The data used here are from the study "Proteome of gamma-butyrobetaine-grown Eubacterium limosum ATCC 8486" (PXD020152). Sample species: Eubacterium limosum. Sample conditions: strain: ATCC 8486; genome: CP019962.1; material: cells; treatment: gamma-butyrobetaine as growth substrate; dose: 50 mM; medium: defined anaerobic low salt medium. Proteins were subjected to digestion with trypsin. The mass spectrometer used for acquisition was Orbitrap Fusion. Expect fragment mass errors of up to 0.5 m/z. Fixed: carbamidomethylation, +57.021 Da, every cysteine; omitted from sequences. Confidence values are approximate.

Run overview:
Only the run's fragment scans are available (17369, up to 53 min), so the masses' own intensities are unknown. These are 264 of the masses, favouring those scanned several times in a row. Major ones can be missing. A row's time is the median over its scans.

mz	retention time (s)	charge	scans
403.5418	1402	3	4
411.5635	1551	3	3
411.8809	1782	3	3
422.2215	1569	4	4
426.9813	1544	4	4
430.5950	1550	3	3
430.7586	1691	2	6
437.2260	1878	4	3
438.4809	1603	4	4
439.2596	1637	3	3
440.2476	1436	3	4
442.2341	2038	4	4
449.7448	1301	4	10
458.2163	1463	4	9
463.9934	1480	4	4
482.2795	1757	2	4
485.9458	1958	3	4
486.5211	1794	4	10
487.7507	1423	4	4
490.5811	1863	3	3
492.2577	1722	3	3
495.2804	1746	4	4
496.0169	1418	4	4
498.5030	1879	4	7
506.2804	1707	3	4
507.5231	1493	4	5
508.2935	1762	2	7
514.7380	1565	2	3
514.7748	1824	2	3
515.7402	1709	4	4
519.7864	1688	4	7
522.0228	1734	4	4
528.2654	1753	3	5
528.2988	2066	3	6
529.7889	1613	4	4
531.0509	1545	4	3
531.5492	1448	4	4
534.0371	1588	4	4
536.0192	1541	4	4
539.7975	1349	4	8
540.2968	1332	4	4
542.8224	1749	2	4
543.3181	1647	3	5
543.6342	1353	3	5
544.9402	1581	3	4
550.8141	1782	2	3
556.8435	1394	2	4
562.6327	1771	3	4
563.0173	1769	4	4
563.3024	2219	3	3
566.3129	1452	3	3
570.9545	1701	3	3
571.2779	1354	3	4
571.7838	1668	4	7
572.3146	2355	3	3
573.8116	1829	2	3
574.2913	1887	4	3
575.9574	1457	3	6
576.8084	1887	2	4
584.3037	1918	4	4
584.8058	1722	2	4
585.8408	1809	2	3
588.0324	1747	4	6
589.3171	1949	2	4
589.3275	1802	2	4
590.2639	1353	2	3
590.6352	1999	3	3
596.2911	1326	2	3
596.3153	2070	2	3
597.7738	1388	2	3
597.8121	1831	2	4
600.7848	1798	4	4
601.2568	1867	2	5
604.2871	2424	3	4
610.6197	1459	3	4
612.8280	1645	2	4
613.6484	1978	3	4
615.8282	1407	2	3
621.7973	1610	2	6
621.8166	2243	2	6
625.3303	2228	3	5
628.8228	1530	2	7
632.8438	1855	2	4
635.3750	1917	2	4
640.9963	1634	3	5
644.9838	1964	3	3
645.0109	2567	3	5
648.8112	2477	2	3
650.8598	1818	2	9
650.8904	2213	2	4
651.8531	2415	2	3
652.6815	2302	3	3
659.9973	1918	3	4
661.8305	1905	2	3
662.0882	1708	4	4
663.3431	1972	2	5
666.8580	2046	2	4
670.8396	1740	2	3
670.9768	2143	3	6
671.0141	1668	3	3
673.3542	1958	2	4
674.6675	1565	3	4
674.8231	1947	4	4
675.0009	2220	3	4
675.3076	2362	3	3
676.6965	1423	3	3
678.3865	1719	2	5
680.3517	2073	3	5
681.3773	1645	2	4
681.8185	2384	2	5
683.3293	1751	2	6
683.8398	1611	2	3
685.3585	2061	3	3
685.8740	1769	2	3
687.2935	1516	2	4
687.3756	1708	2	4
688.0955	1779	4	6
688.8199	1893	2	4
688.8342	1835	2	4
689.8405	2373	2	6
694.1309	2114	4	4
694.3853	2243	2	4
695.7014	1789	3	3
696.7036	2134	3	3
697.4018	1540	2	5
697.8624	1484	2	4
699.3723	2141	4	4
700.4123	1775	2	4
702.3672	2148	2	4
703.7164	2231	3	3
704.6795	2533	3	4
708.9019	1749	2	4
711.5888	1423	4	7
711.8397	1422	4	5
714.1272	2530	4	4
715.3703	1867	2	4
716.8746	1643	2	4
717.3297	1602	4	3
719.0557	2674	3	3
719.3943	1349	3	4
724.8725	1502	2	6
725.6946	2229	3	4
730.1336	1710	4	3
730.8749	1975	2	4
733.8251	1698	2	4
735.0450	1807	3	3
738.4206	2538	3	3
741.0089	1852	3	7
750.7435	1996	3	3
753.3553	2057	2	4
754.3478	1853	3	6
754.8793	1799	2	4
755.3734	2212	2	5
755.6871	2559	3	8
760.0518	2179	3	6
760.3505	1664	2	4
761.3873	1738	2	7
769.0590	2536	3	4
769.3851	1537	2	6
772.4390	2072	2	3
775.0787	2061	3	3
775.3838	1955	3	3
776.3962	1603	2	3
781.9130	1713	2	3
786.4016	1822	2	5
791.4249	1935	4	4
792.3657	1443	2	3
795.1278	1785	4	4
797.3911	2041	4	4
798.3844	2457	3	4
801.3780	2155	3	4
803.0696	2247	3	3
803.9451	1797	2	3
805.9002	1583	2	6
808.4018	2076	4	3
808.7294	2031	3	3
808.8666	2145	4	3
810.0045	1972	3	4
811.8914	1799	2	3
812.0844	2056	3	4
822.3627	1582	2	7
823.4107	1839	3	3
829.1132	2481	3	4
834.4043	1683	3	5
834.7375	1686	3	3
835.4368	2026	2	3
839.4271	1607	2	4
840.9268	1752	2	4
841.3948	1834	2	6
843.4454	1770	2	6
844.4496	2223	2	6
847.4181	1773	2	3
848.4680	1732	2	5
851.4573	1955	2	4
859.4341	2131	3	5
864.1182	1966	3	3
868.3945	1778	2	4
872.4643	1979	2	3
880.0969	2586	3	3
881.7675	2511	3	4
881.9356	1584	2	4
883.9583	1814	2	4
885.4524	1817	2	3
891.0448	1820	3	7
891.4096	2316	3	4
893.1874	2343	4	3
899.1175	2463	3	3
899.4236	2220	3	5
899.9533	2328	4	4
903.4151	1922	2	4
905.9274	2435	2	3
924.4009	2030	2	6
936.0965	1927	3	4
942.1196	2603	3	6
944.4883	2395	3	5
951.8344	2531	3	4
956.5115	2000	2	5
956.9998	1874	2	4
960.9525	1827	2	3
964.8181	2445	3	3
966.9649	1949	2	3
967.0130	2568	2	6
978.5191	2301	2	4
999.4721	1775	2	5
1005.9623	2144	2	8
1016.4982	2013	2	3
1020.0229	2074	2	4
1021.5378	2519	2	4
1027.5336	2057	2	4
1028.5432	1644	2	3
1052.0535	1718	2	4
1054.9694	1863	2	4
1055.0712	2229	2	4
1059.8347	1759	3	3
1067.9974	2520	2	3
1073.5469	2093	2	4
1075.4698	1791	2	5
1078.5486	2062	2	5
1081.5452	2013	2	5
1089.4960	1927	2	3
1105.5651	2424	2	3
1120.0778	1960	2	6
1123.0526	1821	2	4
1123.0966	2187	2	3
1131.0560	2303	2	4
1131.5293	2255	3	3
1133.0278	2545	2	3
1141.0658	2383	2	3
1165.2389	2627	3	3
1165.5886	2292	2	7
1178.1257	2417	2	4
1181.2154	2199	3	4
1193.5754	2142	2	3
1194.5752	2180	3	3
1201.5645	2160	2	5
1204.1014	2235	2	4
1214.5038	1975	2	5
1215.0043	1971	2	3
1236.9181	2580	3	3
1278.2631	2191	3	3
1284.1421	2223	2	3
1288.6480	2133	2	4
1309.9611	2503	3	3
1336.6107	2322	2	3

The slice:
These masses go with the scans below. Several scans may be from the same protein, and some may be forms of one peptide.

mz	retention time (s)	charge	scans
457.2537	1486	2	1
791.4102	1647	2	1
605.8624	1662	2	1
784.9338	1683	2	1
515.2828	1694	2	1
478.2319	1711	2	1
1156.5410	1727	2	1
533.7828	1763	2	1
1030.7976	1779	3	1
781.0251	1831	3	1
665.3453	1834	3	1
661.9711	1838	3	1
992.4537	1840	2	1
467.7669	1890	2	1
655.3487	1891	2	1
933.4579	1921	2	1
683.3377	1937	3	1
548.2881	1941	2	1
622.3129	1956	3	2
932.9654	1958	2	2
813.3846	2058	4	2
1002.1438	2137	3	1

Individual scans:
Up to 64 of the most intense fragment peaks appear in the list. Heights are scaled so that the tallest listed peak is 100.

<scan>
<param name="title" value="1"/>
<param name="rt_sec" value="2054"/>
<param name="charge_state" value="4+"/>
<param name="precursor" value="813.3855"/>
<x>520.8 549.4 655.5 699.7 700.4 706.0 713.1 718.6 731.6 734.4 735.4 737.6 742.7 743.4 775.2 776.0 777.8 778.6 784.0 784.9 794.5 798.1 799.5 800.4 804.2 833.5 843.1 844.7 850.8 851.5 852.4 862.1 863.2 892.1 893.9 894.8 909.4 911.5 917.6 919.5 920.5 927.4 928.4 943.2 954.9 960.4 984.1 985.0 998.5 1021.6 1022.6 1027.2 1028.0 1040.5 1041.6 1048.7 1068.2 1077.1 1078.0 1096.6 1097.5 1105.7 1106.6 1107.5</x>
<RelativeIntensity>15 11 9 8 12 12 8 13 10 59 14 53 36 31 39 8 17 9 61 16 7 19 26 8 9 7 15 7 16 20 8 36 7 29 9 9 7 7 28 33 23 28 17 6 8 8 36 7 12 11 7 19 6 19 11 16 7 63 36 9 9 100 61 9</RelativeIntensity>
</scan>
Best match: GLSLEAEVGAIGGEEDGVVGTGEFADPEECKK at M+1, probability 0.99
Source protein: Class II fructose-1,6-bisphosphate aldolase (fba, A0AAC9W3J7)
Assignments: 1105.7 [y(21)++]; 1077.1 [y(20)++]; 784.0 [b(17)-H2O++ or y(14)++]; 734.4 [y(13)++]; 737.6 [y(21)+++]; 775.2 [y(22)+++]; 862.1 [y(16)++]; 984.1 [y(18)++]; 919.5 [y(17)++]; 892.1 [b(19)++]; 927.4 [b(10)]; 799.5 [b(8)]; 1040.5 [b(11)]; 928.4 [b(10) iso1]; 1048.7 [y(19)++]; 706.0 [y(12)++]; 700.4 [b(7)]; 1041.6 [b(11) iso1]; 655.5 [y(11)++]; 1097.5 [b(12)]; 800.4 [b(8) iso1]; 909.4 [b(10)-H2O]

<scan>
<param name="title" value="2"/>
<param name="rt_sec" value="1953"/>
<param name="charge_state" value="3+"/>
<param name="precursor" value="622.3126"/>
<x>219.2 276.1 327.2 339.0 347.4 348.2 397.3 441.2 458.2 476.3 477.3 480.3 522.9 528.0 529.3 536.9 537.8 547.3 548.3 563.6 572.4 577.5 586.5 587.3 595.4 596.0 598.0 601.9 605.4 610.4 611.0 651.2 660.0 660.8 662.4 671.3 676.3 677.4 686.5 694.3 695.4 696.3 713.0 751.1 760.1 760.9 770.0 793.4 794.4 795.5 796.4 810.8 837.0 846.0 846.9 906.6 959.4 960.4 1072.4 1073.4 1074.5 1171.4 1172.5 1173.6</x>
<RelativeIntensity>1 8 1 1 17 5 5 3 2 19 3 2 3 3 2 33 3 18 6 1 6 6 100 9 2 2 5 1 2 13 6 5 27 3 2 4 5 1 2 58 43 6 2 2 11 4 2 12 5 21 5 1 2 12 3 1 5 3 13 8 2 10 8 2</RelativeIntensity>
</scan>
Best match: INVNTECQLVFAEATR, probability 0.99
Source protein: Class II fructose-1,6-bisphosphate aldolase (fba, A0AAC9W3J7)
Assignments: 586.5 [b(10)++]; 694.3 [y(6)]; 536.9 [b(9)++]; 660.0 [b(11)++]; 795.5 [b(14)++]; 476.3 [y(4)]; 547.3 [y(5)]; 1072.4 [b(9)]; 793.4 [y(7)]; 846.0 [b(15)++]; 760.1 [b(13)++]; 1171.4 [b(10)]; 276.1 [y(2)]; 1073.4 [b(9) iso1]; 1172.5 [b(10) iso1]; 548.3 [y(5) iso1]; 794.4 [y(7) iso1]; 959.4 [b(8)]; 676.3 [y(6)-H2O]; 598.0 [y(10)++]; 397.3 [y(7)++]; 671.3 [b(6)]; 477.3 [y(4) iso1]; 960.4 [b(8) iso1]; 441.2 [b(4)]; 837.0 [b(15)-H2O++]; 529.3 [y(5)-H2O]; 677.4 [y(6)-H2O iso1]; 327.2 [b(3)]

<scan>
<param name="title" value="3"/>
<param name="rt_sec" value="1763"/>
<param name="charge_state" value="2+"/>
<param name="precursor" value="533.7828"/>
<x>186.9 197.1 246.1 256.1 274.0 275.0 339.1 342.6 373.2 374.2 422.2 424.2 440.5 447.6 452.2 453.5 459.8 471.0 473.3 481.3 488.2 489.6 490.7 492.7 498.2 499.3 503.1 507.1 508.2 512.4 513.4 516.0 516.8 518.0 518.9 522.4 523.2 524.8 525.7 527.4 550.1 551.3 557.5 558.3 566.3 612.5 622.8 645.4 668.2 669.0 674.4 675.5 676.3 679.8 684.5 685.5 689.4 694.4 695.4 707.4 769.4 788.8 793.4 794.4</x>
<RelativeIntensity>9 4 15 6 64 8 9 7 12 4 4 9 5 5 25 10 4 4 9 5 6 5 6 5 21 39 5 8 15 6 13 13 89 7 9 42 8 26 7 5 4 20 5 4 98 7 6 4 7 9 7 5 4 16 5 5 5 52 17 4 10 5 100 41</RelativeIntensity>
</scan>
Best match: SWVN(+0.98)GYIVK, probability 0.95
Source protein: Carbamoyl phosphate synthase small chain (carA, A0AAC9QTG3)
Assignments: 793.4 [y(7)]; 274.0 [b(2)]; 694.4 [y(6)]; 522.4 [y(4)]; 794.4 [y(7) iso1]; 524.8 [prec-H2O++]; 695.4 [y(6) iso1]; 246.1 [y(2) or a(2)]; 373.2 [b(3)]; 523.2 [y(4) iso1]; 256.1 [b(2)-H2O]; 488.2 [b(4)]; 374.2 [b(3) iso1]

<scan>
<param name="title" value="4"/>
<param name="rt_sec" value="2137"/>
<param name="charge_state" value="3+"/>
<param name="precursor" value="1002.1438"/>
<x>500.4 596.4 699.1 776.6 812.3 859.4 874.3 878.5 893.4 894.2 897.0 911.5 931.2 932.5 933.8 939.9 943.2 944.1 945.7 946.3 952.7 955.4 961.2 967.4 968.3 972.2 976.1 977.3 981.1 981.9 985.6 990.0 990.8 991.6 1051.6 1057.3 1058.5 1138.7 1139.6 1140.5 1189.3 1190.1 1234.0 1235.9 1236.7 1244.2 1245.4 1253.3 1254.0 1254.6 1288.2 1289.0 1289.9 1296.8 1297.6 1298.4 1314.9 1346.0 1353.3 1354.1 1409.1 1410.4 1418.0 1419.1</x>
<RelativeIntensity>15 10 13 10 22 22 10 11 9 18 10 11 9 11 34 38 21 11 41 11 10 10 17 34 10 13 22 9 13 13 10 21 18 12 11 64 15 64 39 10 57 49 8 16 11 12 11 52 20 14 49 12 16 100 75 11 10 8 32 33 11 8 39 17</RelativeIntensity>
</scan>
Best match: AVELSQTYDIVYAGVGFHPSDCVSFDK, probability 0.99
Source protein: Hydrolase TatD (B2M23_03875, A0AAC9QS41)
Assignments: 1296.8 [y(23)++]; 1057.3 [y(19)++]; 1138.7 [y(20)++]; 1189.3 [y(21)++]; 1253.3 [y(22)++]; 945.7 [y(25)+++]; 1418.0 [y(25)++]; 1353.3 [y(24)++]; 812.3 [y(15)++]; 976.1 [b(18)++]; 943.2 [y(17)++]; 500.4 [b(5)]; 776.6 [y(14)++]; 893.4 [y(16)++]

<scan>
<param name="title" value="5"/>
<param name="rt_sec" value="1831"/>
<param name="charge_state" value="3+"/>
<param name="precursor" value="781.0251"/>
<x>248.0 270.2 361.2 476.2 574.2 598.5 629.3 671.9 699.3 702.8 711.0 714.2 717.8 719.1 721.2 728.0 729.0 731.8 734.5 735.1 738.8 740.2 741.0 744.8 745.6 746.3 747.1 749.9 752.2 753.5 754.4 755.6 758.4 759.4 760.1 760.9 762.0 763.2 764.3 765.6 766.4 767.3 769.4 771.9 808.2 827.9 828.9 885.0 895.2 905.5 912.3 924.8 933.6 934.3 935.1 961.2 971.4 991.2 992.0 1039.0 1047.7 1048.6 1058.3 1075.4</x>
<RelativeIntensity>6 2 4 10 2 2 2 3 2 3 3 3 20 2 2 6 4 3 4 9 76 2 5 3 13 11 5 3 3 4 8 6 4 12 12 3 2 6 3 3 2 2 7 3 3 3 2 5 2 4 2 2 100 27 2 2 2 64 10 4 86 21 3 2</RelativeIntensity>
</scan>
Best match: SCLDPNVGGVFHSYSGSVEMAK, probability 0.99
Source protein: Hydrolase TatD (B2M23_03875, A0AAC9QS41)
Assignments: 933.6 [y(18)++]; 1047.7 [y(20)++]; 991.2 [y(19)++]; 476.2 [b(4)]; 248.0 [b(2)]; 885.0 [y(17)++]; 361.2 [b(3)]; 671.9 [y(12)++]; 749.9 [y(14)++]; 827.9 [y(16)++]; 767.3 [b(14)++]; 971.4 [y(9)]

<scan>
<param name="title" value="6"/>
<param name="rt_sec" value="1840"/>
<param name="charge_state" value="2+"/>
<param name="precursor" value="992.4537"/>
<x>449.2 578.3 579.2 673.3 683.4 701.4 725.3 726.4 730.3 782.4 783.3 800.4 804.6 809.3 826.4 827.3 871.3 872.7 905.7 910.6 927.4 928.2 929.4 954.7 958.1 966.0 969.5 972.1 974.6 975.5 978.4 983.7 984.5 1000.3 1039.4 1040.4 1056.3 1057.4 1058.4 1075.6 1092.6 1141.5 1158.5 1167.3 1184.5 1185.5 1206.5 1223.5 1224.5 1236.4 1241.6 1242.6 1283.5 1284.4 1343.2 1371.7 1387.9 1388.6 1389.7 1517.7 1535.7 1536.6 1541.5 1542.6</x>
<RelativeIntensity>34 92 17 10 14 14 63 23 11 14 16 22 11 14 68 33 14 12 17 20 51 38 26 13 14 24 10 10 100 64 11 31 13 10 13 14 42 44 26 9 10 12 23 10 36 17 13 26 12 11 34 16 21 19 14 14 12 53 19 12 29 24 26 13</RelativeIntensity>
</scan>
Best match: EITVEEVQETTFENCR, probability 0.99
Source protein: Hydrolase TatD (B2M23_03875, A0AAC9QS41)
Assignments: 578.3 [y(4)]; 826.4 [y(6)]; 725.3 [y(5)]; 1388.6 [b(12)-H2O]; 927.4 [y(7)]; 1057.4 [b(9)]; 1056.3 [y(8)]; 928.2 [y(7) iso1]; 1184.5 [y(9)]; 449.2 [y(3)]; 1241.6 [b(11)-H2O]; 827.3 [y(6) iso1]; 983.7 [prec-H2O++]; 1535.7 [b(13)]; 1058.4 [b(9) iso1]; 1541.5 [y(12)]; 1536.6 [b(13) iso1]; 1158.5 [b(10)]; 726.4 [y(5) iso1]; 800.4 [b(7)]; 1283.5 [y(10)]; 910.6 [b(8)-H2O or y(7)-NH3]; 1389.7 [b(12)-H2O iso1]; 1284.4 [y(10) iso1]; 1185.5 [y(9) iso1]; 579.2 [y(4) iso1]; 1040.4 [b(9)-NH3]; 683.4 [b(6)-H2O]; 701.4 [b(6)]; 809.3 [y(6)-NH3]; 782.4 [b(7)-H2O]; 1039.4 [b(9)-H2O or y(8)-NH3]; 1542.6 [y(12) iso1]; 1517.7 [b(13)-H2O]; 1141.5 [b(10)-NH3]; 673.3 [a(6)]

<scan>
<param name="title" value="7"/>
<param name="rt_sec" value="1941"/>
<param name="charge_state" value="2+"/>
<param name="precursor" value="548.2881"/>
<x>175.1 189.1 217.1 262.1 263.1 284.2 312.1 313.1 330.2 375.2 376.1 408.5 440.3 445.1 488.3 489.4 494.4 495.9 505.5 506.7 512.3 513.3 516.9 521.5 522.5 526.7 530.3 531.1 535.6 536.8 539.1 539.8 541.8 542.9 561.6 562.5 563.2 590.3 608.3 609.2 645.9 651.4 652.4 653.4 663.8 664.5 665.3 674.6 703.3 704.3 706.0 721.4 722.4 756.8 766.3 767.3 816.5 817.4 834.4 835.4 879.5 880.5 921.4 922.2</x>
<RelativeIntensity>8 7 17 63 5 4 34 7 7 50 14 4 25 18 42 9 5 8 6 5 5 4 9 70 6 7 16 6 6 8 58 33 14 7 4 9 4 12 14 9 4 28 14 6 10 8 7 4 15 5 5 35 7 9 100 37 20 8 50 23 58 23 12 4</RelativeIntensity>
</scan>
Best match: DTIDYLLSR, probability 0.99
Source protein: HTH cro/C1-type domain-containing protein (B2M23_11175, A0AAC9QUR5)
Assignments: 766.3 [y(6)]; 262.1 [y(2)]; 539.1 [prec-H2O++]; 879.5 [y(7)]; 834.4 [b(7)]; 375.2 [y(3)]; 488.3 [y(4)]; 767.3 [y(6) iso1]; 721.4 [b(6)]; 312.1 [b(3)-H2O]; 651.4 [y(5)]; 440.3 [y(7)++]; 880.5 [y(7) iso1]; 835.4 [b(7) iso1]; 816.5 [b(7)-H2O]; 445.1 [b(4)]; 217.1 [b(2)]; 703.3 [b(6)-H2O]; 376.1 [y(3) iso1]; 652.4 [y(5) iso1]; 608.3 [b(5)]; 921.4 [b(8)]; 590.3 [b(5)-H2O]; 489.4 [y(4) iso1]; 817.4 [b(7)-H2O iso1]; 175.1 [y(1)]; 722.4 [b(6) iso1]; 330.2 [b(3)]; 189.1 [a(2)]; 704.3 [b(6)-H2O iso1]; 922.2 [b(8) iso1]

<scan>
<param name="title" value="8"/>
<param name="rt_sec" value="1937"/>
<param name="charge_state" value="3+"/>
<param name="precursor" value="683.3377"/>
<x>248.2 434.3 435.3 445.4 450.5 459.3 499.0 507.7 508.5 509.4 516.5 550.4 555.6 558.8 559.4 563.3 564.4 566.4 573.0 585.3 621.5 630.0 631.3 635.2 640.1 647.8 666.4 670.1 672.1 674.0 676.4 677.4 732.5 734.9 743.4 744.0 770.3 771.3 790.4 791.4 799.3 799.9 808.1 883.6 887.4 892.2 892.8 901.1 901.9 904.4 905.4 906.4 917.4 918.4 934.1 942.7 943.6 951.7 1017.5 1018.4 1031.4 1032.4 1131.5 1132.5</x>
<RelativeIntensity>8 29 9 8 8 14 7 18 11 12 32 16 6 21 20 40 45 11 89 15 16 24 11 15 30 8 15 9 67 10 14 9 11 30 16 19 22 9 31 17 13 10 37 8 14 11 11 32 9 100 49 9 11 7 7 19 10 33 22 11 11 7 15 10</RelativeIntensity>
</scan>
Best match: AGHYGVGQFNINNLEWTK, probability 0.99
Source protein: Class II fructose-1,6-bisphosphate aldolase (fba, A0AAC9W3J7)
Assignments: 904.4 [y(7)]; 573.0 [b(11)++]; 905.4 [y(7) iso1]; 563.3 [y(4)]; 808.1 [b(15)++]; 951.7 [b(17)++]; 516.5 [b(10)++]; 901.1 [b(16)++]; 790.4 [y(6)]; 640.1 [y(10)++]; 434.3 [y(3)]; 630.0 [b(12)++]; 770.3 [b(8)]; 1017.5 [y(8)]; 791.4 [y(6) iso1]; 743.4 [b(14)++]; 1131.5 [y(9)]; 585.3 [b(6)]; 676.4 [y(5)]; 887.4 [y(7)-NH3]; 459.3 [b(9)++]; 509.4 [y(8)++]; 1031.4 [b(10)]; 917.4 [b(9)]; 566.4 [y(9)++]; 1018.4 [y(8) iso1]; 732.5 [y(12)++]; 1132.5 [y(9) iso1]; 771.3 [b(8) iso1]; 435.3 [y(3) iso1]; 248.2 [y(2)]; 1032.4 [b(10) iso1]; 918.4 [b(9) iso1]

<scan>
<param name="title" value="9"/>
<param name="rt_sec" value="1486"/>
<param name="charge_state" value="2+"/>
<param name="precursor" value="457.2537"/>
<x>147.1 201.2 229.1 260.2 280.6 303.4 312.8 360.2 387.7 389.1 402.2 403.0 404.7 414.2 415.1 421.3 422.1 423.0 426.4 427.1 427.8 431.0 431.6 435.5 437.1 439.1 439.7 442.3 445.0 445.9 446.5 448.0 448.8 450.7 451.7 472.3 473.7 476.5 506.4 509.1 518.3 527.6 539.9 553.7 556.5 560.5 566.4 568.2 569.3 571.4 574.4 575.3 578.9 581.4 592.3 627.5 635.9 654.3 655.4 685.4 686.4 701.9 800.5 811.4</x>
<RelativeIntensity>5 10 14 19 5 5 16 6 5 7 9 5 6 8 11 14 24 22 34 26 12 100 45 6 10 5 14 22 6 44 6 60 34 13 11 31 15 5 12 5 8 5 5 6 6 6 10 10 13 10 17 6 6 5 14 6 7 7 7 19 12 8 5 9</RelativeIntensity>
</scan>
Best match: IDNVPDIK, probability 0.99
Source protein: UDP-N-acetylglucosamine 1-carboxyvinyltransferase (murA, A0AAC9QS47)
Assignments: 448.0 [prec-H2O++]; 472.3 [y(4)]; 442.3 [b(4)]; 260.2 [y(2)]; 685.4 [y(6)]; 229.1 [b(2)]; 571.4 [y(5)]; 201.2 [a(2)]; 414.2 [a(4)]; 654.3 [b(6)]; 147.1 [y(1)]; 800.5 [y(7)]

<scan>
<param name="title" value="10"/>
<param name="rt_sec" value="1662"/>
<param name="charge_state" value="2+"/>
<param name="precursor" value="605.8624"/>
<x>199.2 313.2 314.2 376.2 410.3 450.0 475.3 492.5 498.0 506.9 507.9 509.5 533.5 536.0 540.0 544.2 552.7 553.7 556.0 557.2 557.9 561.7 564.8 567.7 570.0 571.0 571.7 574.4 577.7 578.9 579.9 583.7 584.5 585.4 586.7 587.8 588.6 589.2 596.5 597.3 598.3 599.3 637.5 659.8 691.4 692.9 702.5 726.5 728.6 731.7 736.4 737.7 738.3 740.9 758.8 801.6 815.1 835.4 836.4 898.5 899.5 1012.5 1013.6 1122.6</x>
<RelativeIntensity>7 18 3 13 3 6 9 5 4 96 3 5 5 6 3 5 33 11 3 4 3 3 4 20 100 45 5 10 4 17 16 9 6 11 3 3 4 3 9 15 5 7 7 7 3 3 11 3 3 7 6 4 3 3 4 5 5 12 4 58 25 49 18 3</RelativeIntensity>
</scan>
Best match: VVNPVQVVTQK, probability 0.99
Source protein: Carbamoyl phosphate synthase small chain (carA, A0AAC9QTG3)
Assignments: 506.9 [y(9)++]; 898.5 [y(8)]; 1012.5 [y(9)]; 899.5 [y(8) iso1]; 1013.6 [y(9) iso1]; 313.2 [b(3)]; 376.2 [y(3)]; 835.4 [b(8)]; 702.5 [y(6)]; 574.4 [y(5)]; 475.3 [y(4)]; 199.2 [b(2)]; 637.5 [b(6)]; 736.4 [b(7)]; 450.0 [y(8)++]; 509.5 [b(5)]; 801.6 [y(7)]; 836.4 [b(8) iso1]; 410.3 [b(4)]

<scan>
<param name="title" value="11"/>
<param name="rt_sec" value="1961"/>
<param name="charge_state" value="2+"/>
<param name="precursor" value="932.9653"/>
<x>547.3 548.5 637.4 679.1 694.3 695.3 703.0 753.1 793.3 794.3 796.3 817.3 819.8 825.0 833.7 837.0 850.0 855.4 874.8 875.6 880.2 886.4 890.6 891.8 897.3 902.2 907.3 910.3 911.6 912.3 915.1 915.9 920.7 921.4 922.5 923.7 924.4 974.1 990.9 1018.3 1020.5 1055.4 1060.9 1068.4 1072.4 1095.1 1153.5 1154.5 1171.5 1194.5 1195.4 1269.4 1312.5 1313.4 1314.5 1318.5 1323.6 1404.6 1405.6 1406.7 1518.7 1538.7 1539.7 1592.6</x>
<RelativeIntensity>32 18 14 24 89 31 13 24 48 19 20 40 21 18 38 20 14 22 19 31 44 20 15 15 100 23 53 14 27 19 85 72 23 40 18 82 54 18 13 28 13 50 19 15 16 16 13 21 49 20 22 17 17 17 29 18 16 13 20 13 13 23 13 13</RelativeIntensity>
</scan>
The same neutral mass as scan 2, in a different charge state and at about the same time. Recurring here: scan 2's b(9), b(10), y(5), y(6) and y(7).
Best match: INVNTECQLVFAEATR, probability 0.99
Source protein: Class II fructose-1,6-bisphosphate aldolase (fba, A0AAC9W3J7)
Assignments: 694.3 [y(6)]; 923.7 [prec-H2O++]; 1171.5 [b(10)]; 793.3 [y(7)]; 547.3 [y(5)]; 695.3 [y(6) iso1]; 1538.7 [y(13)]; 1154.5 [b(10)-NH3]; 1194.5 [y(10)]; 794.3 [y(7) iso1]; 1318.5 [b(11)]; 1072.4 [b(9)]; 1323.6 [y(11)]; 1539.7 [y(13) iso1]; 1518.7 [b(13)]; 1153.5 [b(10)-H2O]

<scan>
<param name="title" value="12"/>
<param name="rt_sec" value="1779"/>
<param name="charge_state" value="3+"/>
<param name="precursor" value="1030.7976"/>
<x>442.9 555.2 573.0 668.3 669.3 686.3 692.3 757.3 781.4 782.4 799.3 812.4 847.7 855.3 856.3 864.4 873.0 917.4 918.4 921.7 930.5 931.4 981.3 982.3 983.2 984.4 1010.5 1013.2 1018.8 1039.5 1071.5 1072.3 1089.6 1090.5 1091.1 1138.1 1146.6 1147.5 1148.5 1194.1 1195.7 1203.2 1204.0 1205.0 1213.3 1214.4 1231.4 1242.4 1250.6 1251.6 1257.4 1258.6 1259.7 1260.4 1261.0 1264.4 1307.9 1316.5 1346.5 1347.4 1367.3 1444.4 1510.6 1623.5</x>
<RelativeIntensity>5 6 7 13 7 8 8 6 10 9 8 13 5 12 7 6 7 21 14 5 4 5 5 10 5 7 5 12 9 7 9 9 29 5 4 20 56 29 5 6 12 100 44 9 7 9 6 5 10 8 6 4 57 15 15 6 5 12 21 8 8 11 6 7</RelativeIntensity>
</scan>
Best match: ENDTLIINTDKPINYDCSEYEEETGK, probability 0.99
Source protein: UDP-N-acetylglucosamine 1-carboxyvinyltransferase (murA, A0AAC9QS47)
Assignments: 1203.2 [y(20)++]; 1259.7 [y(21)++]; 1146.6 [y(19)++]; 1089.6 [y(18)++]; 1346.5 [y(11)]; 917.4 [y(15)++]; 812.4 [y(13)++]; 668.3 [b(6)-H2O]; 1316.5 [y(22)++]; 855.3 [y(7)]; 1444.4 [b(24)++]; 781.4 [b(7)-H2O]; 1250.6 [y(21)-H2O++]; 1214.4 [y(10)-NH3]; 1071.5 [y(9)]; 686.3 [b(6)]; 1347.4 [y(11) iso1]; 799.3 [b(7)]; 692.3 [y(6)]; 856.3 [y(7) iso1]; 984.4 [y(8)]; 873.0 [b(15)++]; 1623.5 [y(13)]; 1231.4 [y(10)]; 1194.1 [y(20)-H2O++]; 555.2 [b(5)-H2O]; 1010.5 [b(17)++]; 930.5 [b(16)++]

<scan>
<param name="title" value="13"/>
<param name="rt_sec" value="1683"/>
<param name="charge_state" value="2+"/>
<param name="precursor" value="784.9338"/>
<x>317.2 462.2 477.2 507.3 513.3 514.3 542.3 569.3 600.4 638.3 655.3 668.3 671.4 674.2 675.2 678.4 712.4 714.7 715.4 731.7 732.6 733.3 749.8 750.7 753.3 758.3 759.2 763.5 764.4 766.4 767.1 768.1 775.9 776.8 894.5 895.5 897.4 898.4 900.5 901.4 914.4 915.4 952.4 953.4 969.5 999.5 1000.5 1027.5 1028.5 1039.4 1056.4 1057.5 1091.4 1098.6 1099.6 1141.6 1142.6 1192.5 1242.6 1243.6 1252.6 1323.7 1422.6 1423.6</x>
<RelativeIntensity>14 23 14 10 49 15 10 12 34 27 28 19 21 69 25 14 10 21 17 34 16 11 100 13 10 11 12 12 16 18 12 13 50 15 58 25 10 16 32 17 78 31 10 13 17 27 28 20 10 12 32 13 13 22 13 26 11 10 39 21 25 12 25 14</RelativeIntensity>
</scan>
Best match: AAAITNIQDASPVAVK, probability 0.99
Source protein: Ferredoxin (B2M23_18370, A0AAC9W4P8)
Assignments: 749.8 [y(15)++]; 914.4 [y(9)]; 775.9 [prec-H2O++]; 513.3 [y(5)]; 1242.6 [y(12)]; 600.4 [y(6)]; 1056.4 [b(11)]; 915.4 [y(9) iso1]; 655.3 [b(7)]; 638.3 [b(7)-NH3]; 1141.6 [y(11)]; 1252.6 [b(13)]; 1422.6 [b(15)]; 1243.6 [y(12) iso1]; 671.4 [y(7)]; 1027.5 [y(10)]; 766.4 [b(8)-NH3]; 969.5 [b(10)]; 898.4 [b(9)]; 514.3 [y(5) iso1]; 678.4 [y(13)++]; 317.2 [y(3)]; 1423.6 [b(15) iso1]; 1057.5 [b(11) iso1]; 1039.4 [b(11)-NH3]; 1323.7 [b(14)]; 1142.6 [y(11) iso1]; 952.4 [b(10)-NH3]; 1028.5 [y(10) iso1]; 897.4 [y(9)-NH3]; 542.3 [b(6)]

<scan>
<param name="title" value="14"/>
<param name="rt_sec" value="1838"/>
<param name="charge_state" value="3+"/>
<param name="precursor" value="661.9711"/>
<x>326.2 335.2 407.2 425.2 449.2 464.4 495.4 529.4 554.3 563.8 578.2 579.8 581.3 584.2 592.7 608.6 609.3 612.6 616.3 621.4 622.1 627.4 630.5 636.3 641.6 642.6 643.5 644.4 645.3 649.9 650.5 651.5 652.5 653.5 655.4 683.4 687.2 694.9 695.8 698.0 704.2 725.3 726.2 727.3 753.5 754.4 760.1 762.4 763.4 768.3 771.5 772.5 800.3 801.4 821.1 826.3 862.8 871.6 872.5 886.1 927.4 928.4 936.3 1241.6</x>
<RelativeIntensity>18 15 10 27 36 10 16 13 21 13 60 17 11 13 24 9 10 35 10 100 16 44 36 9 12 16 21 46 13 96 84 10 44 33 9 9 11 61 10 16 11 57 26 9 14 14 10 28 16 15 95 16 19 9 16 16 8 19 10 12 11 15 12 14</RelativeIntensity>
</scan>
The same neutral mass as scan 6, at another charge and at about the same time. The peaks in common include that scan's b(7), y(3), y(4), y(5), y(6) and y(7).
Best match: EITVEEVQETTFENCR, probability 0.99
Source protein: Hydrolase TatD (B2M23_03875, A0AAC9QS41)
Assignments: 621.4 [b(11)-H2O++]; 771.5 [y(12)++]; 694.9 [b(12)-H2O++]; 578.2 [y(4)]; 725.3 [y(5)]; 630.5 [b(11)++]; 449.2 [y(3)]; 425.2 [b(4)-H2O]; 726.2 [y(5) iso1]; 592.7 [y(9)++]; 554.3 [b(5)-H2O]; 800.3 [b(7)]; 871.6 [y(14)++]; 326.2 [b(3)-H2O]; 579.8 [b(10)++]; 826.3 [y(6)]; 821.1 [y(13)++]; 642.6 [y(10)++]; 335.2 [y(2)]; 928.4 [b(8)]; 768.3 [b(13)++]; 1241.6 [b(11)-H2O]; 529.4 [b(9)++]; 927.4 [y(7)]; 704.2 [b(12)++]; 683.4 [b(6)-H2O]; 801.4 [b(7) iso1]

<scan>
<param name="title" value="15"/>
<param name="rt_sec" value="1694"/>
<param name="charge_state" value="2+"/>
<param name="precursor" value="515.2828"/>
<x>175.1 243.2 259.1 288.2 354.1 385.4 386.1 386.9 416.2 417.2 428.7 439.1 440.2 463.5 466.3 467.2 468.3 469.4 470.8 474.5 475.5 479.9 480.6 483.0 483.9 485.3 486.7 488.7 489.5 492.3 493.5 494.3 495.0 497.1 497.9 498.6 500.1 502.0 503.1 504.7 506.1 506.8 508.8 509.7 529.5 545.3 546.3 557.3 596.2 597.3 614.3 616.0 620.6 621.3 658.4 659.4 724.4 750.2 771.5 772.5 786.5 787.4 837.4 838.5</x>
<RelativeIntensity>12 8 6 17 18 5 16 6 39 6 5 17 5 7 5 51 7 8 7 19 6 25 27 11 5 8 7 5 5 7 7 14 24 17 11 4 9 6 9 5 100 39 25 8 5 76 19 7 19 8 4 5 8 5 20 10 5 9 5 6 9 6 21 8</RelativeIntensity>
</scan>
Best match: EELLEQIR, probability 0.99
Source protein: Carbamoyl phosphate synthase small chain (carA, A0AAC9QTG3)
Assignments: 506.1 [prec-H2O++]; 545.3 [y(4)]; 467.2 [b(4)-H2O]; 416.2 [y(3)]; 837.4 [b(7)-H2O]; 658.4 [y(5)]; 546.3 [y(4) iso1]; 354.1 [b(3)-H2O]; 288.2 [y(2)]; 175.1 [y(1)]; 659.4 [y(5) iso1]; 838.5 [b(7)-H2O iso1]; 485.3 [b(4)]; 468.3 [b(4)-H2O iso1]; 259.1 [b(2)]; 417.2 [y(3) iso1]; 724.4 [b(6)-H2O]; 771.5 [y(6)]; 614.3 [b(5)]

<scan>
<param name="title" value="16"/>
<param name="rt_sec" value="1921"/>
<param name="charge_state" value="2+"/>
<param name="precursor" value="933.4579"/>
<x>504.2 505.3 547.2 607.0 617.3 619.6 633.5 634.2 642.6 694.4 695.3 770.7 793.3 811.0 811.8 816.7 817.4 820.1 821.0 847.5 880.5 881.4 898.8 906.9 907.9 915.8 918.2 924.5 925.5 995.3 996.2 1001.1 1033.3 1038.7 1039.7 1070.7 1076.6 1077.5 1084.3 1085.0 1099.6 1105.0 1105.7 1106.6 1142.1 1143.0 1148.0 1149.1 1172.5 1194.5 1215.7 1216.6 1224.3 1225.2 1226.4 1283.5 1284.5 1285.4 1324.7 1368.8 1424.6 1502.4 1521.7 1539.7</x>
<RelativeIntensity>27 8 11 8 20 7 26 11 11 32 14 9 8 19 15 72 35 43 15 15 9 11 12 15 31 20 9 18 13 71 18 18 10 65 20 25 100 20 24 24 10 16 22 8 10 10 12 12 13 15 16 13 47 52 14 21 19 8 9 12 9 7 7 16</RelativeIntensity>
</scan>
Against scan 11, the neutral mass is about 0.99 Da heavier. The peaks in common include that scan's y(5), y(6), y(7) and y(10).
Best match: INVN(+0.98)TECQLVFAEATR, probability 0.70
Source protein: Class II fructose-1,6-bisphosphate aldolase (fba, A0AAC9W3J7), if the peptide is right
Assignments: 820.1 [y(14)++]; 694.4 [y(6)]; 924.5 [prec-H2O++]; 1539.7 [y(13)]; 1194.5 [y(10)]; 695.3 [y(6) iso1]; 1172.5 [b(10)]; 547.2 [y(5)]; 1424.6 [y(12)]; 793.3 [y(7)]; 1521.7 [y(13)-H2O]

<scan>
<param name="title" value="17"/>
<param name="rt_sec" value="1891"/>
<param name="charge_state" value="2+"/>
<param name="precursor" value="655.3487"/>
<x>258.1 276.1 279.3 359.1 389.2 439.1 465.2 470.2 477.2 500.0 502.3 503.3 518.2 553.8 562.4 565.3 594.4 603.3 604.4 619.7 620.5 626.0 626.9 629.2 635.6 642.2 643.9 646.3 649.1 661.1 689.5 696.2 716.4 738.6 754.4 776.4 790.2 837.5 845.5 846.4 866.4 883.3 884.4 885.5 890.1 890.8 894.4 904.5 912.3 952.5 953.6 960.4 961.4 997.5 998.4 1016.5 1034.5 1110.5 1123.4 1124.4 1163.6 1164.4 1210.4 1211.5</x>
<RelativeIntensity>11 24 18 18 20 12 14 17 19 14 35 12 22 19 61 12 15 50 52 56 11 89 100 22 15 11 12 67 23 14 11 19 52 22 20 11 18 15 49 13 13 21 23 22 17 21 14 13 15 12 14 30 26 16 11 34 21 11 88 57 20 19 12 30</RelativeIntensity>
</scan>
Best match: VSYDELTLIEK, probability 0.99
Source protein: HTH cro/C1-type domain-containing protein (B2M23_11175, A0AAC9QUR5)
Assignments: 1123.4 [y(9)]; 646.3 [prec-H2O++]; 562.4 [y(9)++]; 1124.4 [y(9) iso1]; 716.4 [y(6)]; 603.3 [y(5)]; 845.5 [y(7)]; 502.3 [y(4)]; 1016.5 [b(9)-H2O]; 960.4 [y(8)]; 276.1 [y(2)]; 1034.5 [b(9)]; 389.2 [y(3)]; 1163.6 [b(10)]; 465.2 [b(4)]; 846.4 [y(7) iso1]; 503.3 [y(4) iso1]; 258.1 [y(2)-H2O]

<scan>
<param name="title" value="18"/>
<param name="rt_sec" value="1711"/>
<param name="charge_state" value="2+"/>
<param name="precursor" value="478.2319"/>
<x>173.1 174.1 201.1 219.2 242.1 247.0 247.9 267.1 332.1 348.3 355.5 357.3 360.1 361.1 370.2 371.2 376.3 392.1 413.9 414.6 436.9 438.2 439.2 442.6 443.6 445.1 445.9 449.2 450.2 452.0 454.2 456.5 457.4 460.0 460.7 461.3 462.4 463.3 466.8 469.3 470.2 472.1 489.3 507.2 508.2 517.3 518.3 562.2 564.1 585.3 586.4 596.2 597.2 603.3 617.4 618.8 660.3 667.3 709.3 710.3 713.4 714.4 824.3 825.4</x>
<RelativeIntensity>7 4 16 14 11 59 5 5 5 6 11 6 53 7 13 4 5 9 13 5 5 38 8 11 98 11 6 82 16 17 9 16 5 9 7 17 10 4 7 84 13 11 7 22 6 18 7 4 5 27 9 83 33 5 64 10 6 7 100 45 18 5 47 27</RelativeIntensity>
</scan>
Best match: MDLFGSTGK, probability 0.99
Source protein: Class II fructose-1,6-bisphosphate aldolase (fba, A0AAC9W3J7)
Assignments: 709.3 [y(7)]; 469.3 [prec-H2O++]; 596.2 [y(6)]; 449.2 [y(5)]; 247.0 [b(2)]; 360.1 [b(3)]; 824.3 [y(8)]; 710.3 [y(7) iso1]; 597.2 [y(6) iso1]; 825.4 [y(8) iso1]; 507.2 [b(4)]; 450.2 [y(5) iso1]; 219.2 [a(2)]; 392.1 [y(4)]; 361.1 [b(3) iso1]; 489.3 [b(4)-H2O]; 508.2 [b(4) iso1]; 332.1 [a(3)]; 564.1 [b(5)]

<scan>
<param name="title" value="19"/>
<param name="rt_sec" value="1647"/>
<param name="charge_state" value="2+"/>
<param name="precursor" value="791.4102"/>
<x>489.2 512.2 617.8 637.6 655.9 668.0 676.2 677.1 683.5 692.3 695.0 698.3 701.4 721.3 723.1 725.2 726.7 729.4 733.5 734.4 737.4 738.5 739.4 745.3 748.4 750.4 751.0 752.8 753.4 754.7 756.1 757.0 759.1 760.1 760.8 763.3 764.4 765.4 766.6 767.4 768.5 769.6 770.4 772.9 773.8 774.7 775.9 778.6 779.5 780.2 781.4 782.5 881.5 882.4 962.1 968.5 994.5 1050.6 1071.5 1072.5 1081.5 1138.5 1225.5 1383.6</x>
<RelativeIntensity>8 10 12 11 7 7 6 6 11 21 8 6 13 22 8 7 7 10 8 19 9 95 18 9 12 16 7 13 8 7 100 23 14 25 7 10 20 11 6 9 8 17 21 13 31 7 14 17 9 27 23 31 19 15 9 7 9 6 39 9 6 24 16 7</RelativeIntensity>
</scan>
Best match: VVGTSGSLTGYAGGIDK, probability 0.99
Source protein: Methylated-DNA--protein-cysteine methyltransferase (PTZ04_08560, A0ABT5UN26)
Assignments: 782.5 [prec-H2O++]; 780.2 [y(8)]; 1138.5 [y(12)]; 692.3 [y(15)++]; 881.5 [y(9)]; 1225.5 [y(13)]; 701.4 [b(8)]; 763.3 [y(8)-NH3]; 994.5 [y(10)]; 489.2 [y(5)]; 723.1 [y(7)]; 1383.6 [y(15)]; 1081.5 [y(11)]

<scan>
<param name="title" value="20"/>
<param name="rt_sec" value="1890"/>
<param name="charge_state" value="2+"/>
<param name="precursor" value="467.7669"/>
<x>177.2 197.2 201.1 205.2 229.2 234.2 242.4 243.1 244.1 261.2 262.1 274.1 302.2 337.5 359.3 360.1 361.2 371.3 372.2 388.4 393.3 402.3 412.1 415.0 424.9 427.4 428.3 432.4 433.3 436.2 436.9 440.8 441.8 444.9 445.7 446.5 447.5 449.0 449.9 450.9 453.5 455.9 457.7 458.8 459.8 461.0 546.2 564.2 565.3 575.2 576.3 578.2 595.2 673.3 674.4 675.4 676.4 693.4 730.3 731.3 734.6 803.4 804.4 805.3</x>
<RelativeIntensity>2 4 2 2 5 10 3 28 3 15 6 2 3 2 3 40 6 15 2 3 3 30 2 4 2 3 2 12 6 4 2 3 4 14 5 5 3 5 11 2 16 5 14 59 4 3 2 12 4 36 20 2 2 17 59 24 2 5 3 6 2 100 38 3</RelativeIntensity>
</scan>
Best match: KIEGFVEL, probability 0.99
Source protein: HTH cro/C1-type domain-containing protein (B2M23_11175, A0AAC9QUR5)
Assignments: 803.4 [b(7)]; 458.8 [prec-H2O++]; 674.4 [b(6)]; 360.1 [y(3)]; 804.4 [b(7) iso1]; 575.2 [b(5)]; 402.3 [b(7)++]; 243.1 [y(2)-H2O]; 675.4 [b(6) iso1]; 371.3 [b(3)]; 261.2 [y(2)]; 564.2 [y(5)]; 361.2 [y(3) iso1]; 693.4 [y(6)]; 565.3 [y(5) iso1]; 428.3 [b(4)]; 372.2 [b(3) iso1]

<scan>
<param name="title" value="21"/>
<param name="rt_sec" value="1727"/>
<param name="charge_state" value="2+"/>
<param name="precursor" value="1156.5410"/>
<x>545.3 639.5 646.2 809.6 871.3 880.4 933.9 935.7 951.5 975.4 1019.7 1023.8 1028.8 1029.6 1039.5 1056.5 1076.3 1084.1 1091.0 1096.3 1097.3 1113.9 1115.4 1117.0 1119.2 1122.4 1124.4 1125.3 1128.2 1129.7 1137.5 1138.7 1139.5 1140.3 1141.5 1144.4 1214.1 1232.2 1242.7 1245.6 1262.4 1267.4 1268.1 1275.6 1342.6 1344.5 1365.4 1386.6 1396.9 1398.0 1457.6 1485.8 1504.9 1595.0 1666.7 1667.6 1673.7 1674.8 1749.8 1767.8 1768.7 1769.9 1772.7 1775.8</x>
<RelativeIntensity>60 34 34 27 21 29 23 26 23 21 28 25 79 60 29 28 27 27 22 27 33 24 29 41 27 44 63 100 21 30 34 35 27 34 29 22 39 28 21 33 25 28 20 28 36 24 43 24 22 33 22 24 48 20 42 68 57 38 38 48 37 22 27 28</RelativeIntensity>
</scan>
Best match: GAQPSVVSEGNFTSAAYTPN(+0.98)GEK, probability 0.90
Source protein: TolB protein (B2M23_14080, A0AAC9QVQ4)
Assignments: 1028.8 [y(20)++]; 545.3 [y(5)]; 1673.7 [y(16)]; 1767.8 [b(18)]; 1666.7 [b(17)]; 1674.8 [y(16) iso1]; 1749.8 [b(18)-H2O]; 1768.7 [b(18) iso1]; 646.2 [y(6)]; 639.5 [b(7)]; 880.4 [y(8)]; 1119.2 [y(22)-H2O++]; 1139.5 [y(11)]; 809.6 [y(7)]; 1772.7 [y(17)]; 1485.8 [b(16)-H2O]; 951.5 [y(9)]; 1457.6 [y(14)]; 1128.2 [y(22)++]

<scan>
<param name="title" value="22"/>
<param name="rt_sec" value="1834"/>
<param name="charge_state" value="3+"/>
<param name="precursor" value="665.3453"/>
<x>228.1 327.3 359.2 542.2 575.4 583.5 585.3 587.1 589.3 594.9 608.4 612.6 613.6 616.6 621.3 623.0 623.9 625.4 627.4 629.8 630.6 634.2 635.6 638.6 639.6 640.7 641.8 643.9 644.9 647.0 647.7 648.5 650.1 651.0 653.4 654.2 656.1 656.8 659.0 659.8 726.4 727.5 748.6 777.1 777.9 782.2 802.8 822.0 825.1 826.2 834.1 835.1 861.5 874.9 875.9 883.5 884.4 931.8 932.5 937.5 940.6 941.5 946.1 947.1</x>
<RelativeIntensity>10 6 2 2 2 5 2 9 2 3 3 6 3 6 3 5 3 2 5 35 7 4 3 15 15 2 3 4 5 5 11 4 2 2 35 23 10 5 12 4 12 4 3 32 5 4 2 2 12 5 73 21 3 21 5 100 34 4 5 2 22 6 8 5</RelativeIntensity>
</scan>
Best match: INVNTECQLVFAEATRK at M+1, probability 0.90
Source protein: Class II fructose-1,6-bisphosphate aldolase (fba, A0AAC9W3J7)
Assignments: 883.5 [y(15)++]; 834.1 [y(14)++]; 777.1 [y(13)++]; 940.6 [y(16)++]; 874.9 [y(15)-H2O++ or y(15)-NH3++]; 726.4 [y(12)++]; 825.1 [y(14)-H2O++]; 659.0 [prec-H2O+++]; 228.1 [b(2)]; 327.3 [b(3)]; 542.2 [b(5)]

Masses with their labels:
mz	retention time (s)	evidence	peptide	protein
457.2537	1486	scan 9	IDNVPDIK	murA
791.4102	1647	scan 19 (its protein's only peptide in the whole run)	VVGTSGSLTGYAGGIDK	Methylated-DNA--protein-cysteine methyltransferase (A0ABT5UN26) (rests on one peptide)
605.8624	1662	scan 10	VVNPVQVVTQK	carA
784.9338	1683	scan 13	AAAITNIQDASPVAVK	Ferredoxin (A0AAC9W4P8)
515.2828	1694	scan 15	EELLEQIR	carA
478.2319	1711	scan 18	MDLFGSTGK	fba
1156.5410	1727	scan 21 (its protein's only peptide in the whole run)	GAQPSVVSEGNFTSAAYTPN(+0.98)GEK	TolB protein (A0AAC9QVQ4) (rests on one peptide)
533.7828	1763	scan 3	SWVN(+0.98)GYIVK	carA
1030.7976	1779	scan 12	ENDTLIINTDKPINYDCSEYEEETGK	murA
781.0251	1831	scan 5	SCLDPNVGGVFHSYSGSVEMAK	Hydrolase TatD (A0AAC9QS41)
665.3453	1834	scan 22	INVNTECQLVFAEATRK at M+1	fba
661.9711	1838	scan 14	EITVEEVQETTFENCR	Hydrolase TatD (A0AAC9QS41)
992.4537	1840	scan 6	EITVEEVQETTFENCR	Hydrolase TatD (A0AAC9QS41)
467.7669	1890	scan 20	KIEGFVEL	HTH cro/C1-type domain-containing protein (A0AAC9QUR5)
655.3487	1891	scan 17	VSYDELTLIEK	HTH cro/C1-type domain-containing protein (A0AAC9QUR5)
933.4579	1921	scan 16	INVN(+0.98)TECQLVFAEATR (uncertain)	fba, if the peptide is right
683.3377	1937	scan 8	AGHYGVGQFNINNLEWTK	fba
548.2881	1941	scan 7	DTIDYLLSR	HTH cro/C1-type domain-containing protein (A0AAC9QUR5)
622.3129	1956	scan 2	INVNTECQLVFAEATR	fba
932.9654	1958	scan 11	INVNTECQLVFAEATR	fba
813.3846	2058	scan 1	GLSLEAEVGAIGGEEDGVVGTGEFADPEECKK at M+1	fba
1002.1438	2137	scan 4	AVELSQTYDIVYAGVGFHPSDCVSFDK	Hydrolase TatD (A0AAC9QS41)

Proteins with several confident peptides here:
- Scans 1, 2, 8, 11, 18 and 22: 5 peptides of Class II fructose-1,6-bisphosphate aldolase (fba, A0AAC9W3J7). These scans cover residues 14-31, 129-160, 228-244 and 278-286 of its 289 residues. Scan 16 may belong here too.
- Scans 3, 10 and 15: 3 peptides of Carbamoyl phosphate synthase small chain (carA, A0AAC9QTG3). These scans cover residues 80-88, 147-154 and 158-168 of its 370 residues.
- Scans 4, 5, 6 and 14: 3 peptides of Hydrolase TatD (B2M23_03875, A0AAC9QS41). These scans cover residues 46-72, 144-165 and 236-251 of its 256 residues.
- Scans 7, 17 and 20: 3 peptides of HTH cro/C1-type domain-containing protein (B2M23_11175, A0AAC9QUR5). These scans cover residues 74-84, 94-102 and 277-284 of its 284 residues.
- Scans 9 and 12: 2 peptides of UDP-N-acetylglucosamine 1-carboxyvinyltransferase (murA, A0AAC9QS47). These scans cover residues 41-48 and 67-92 of its 425 residues.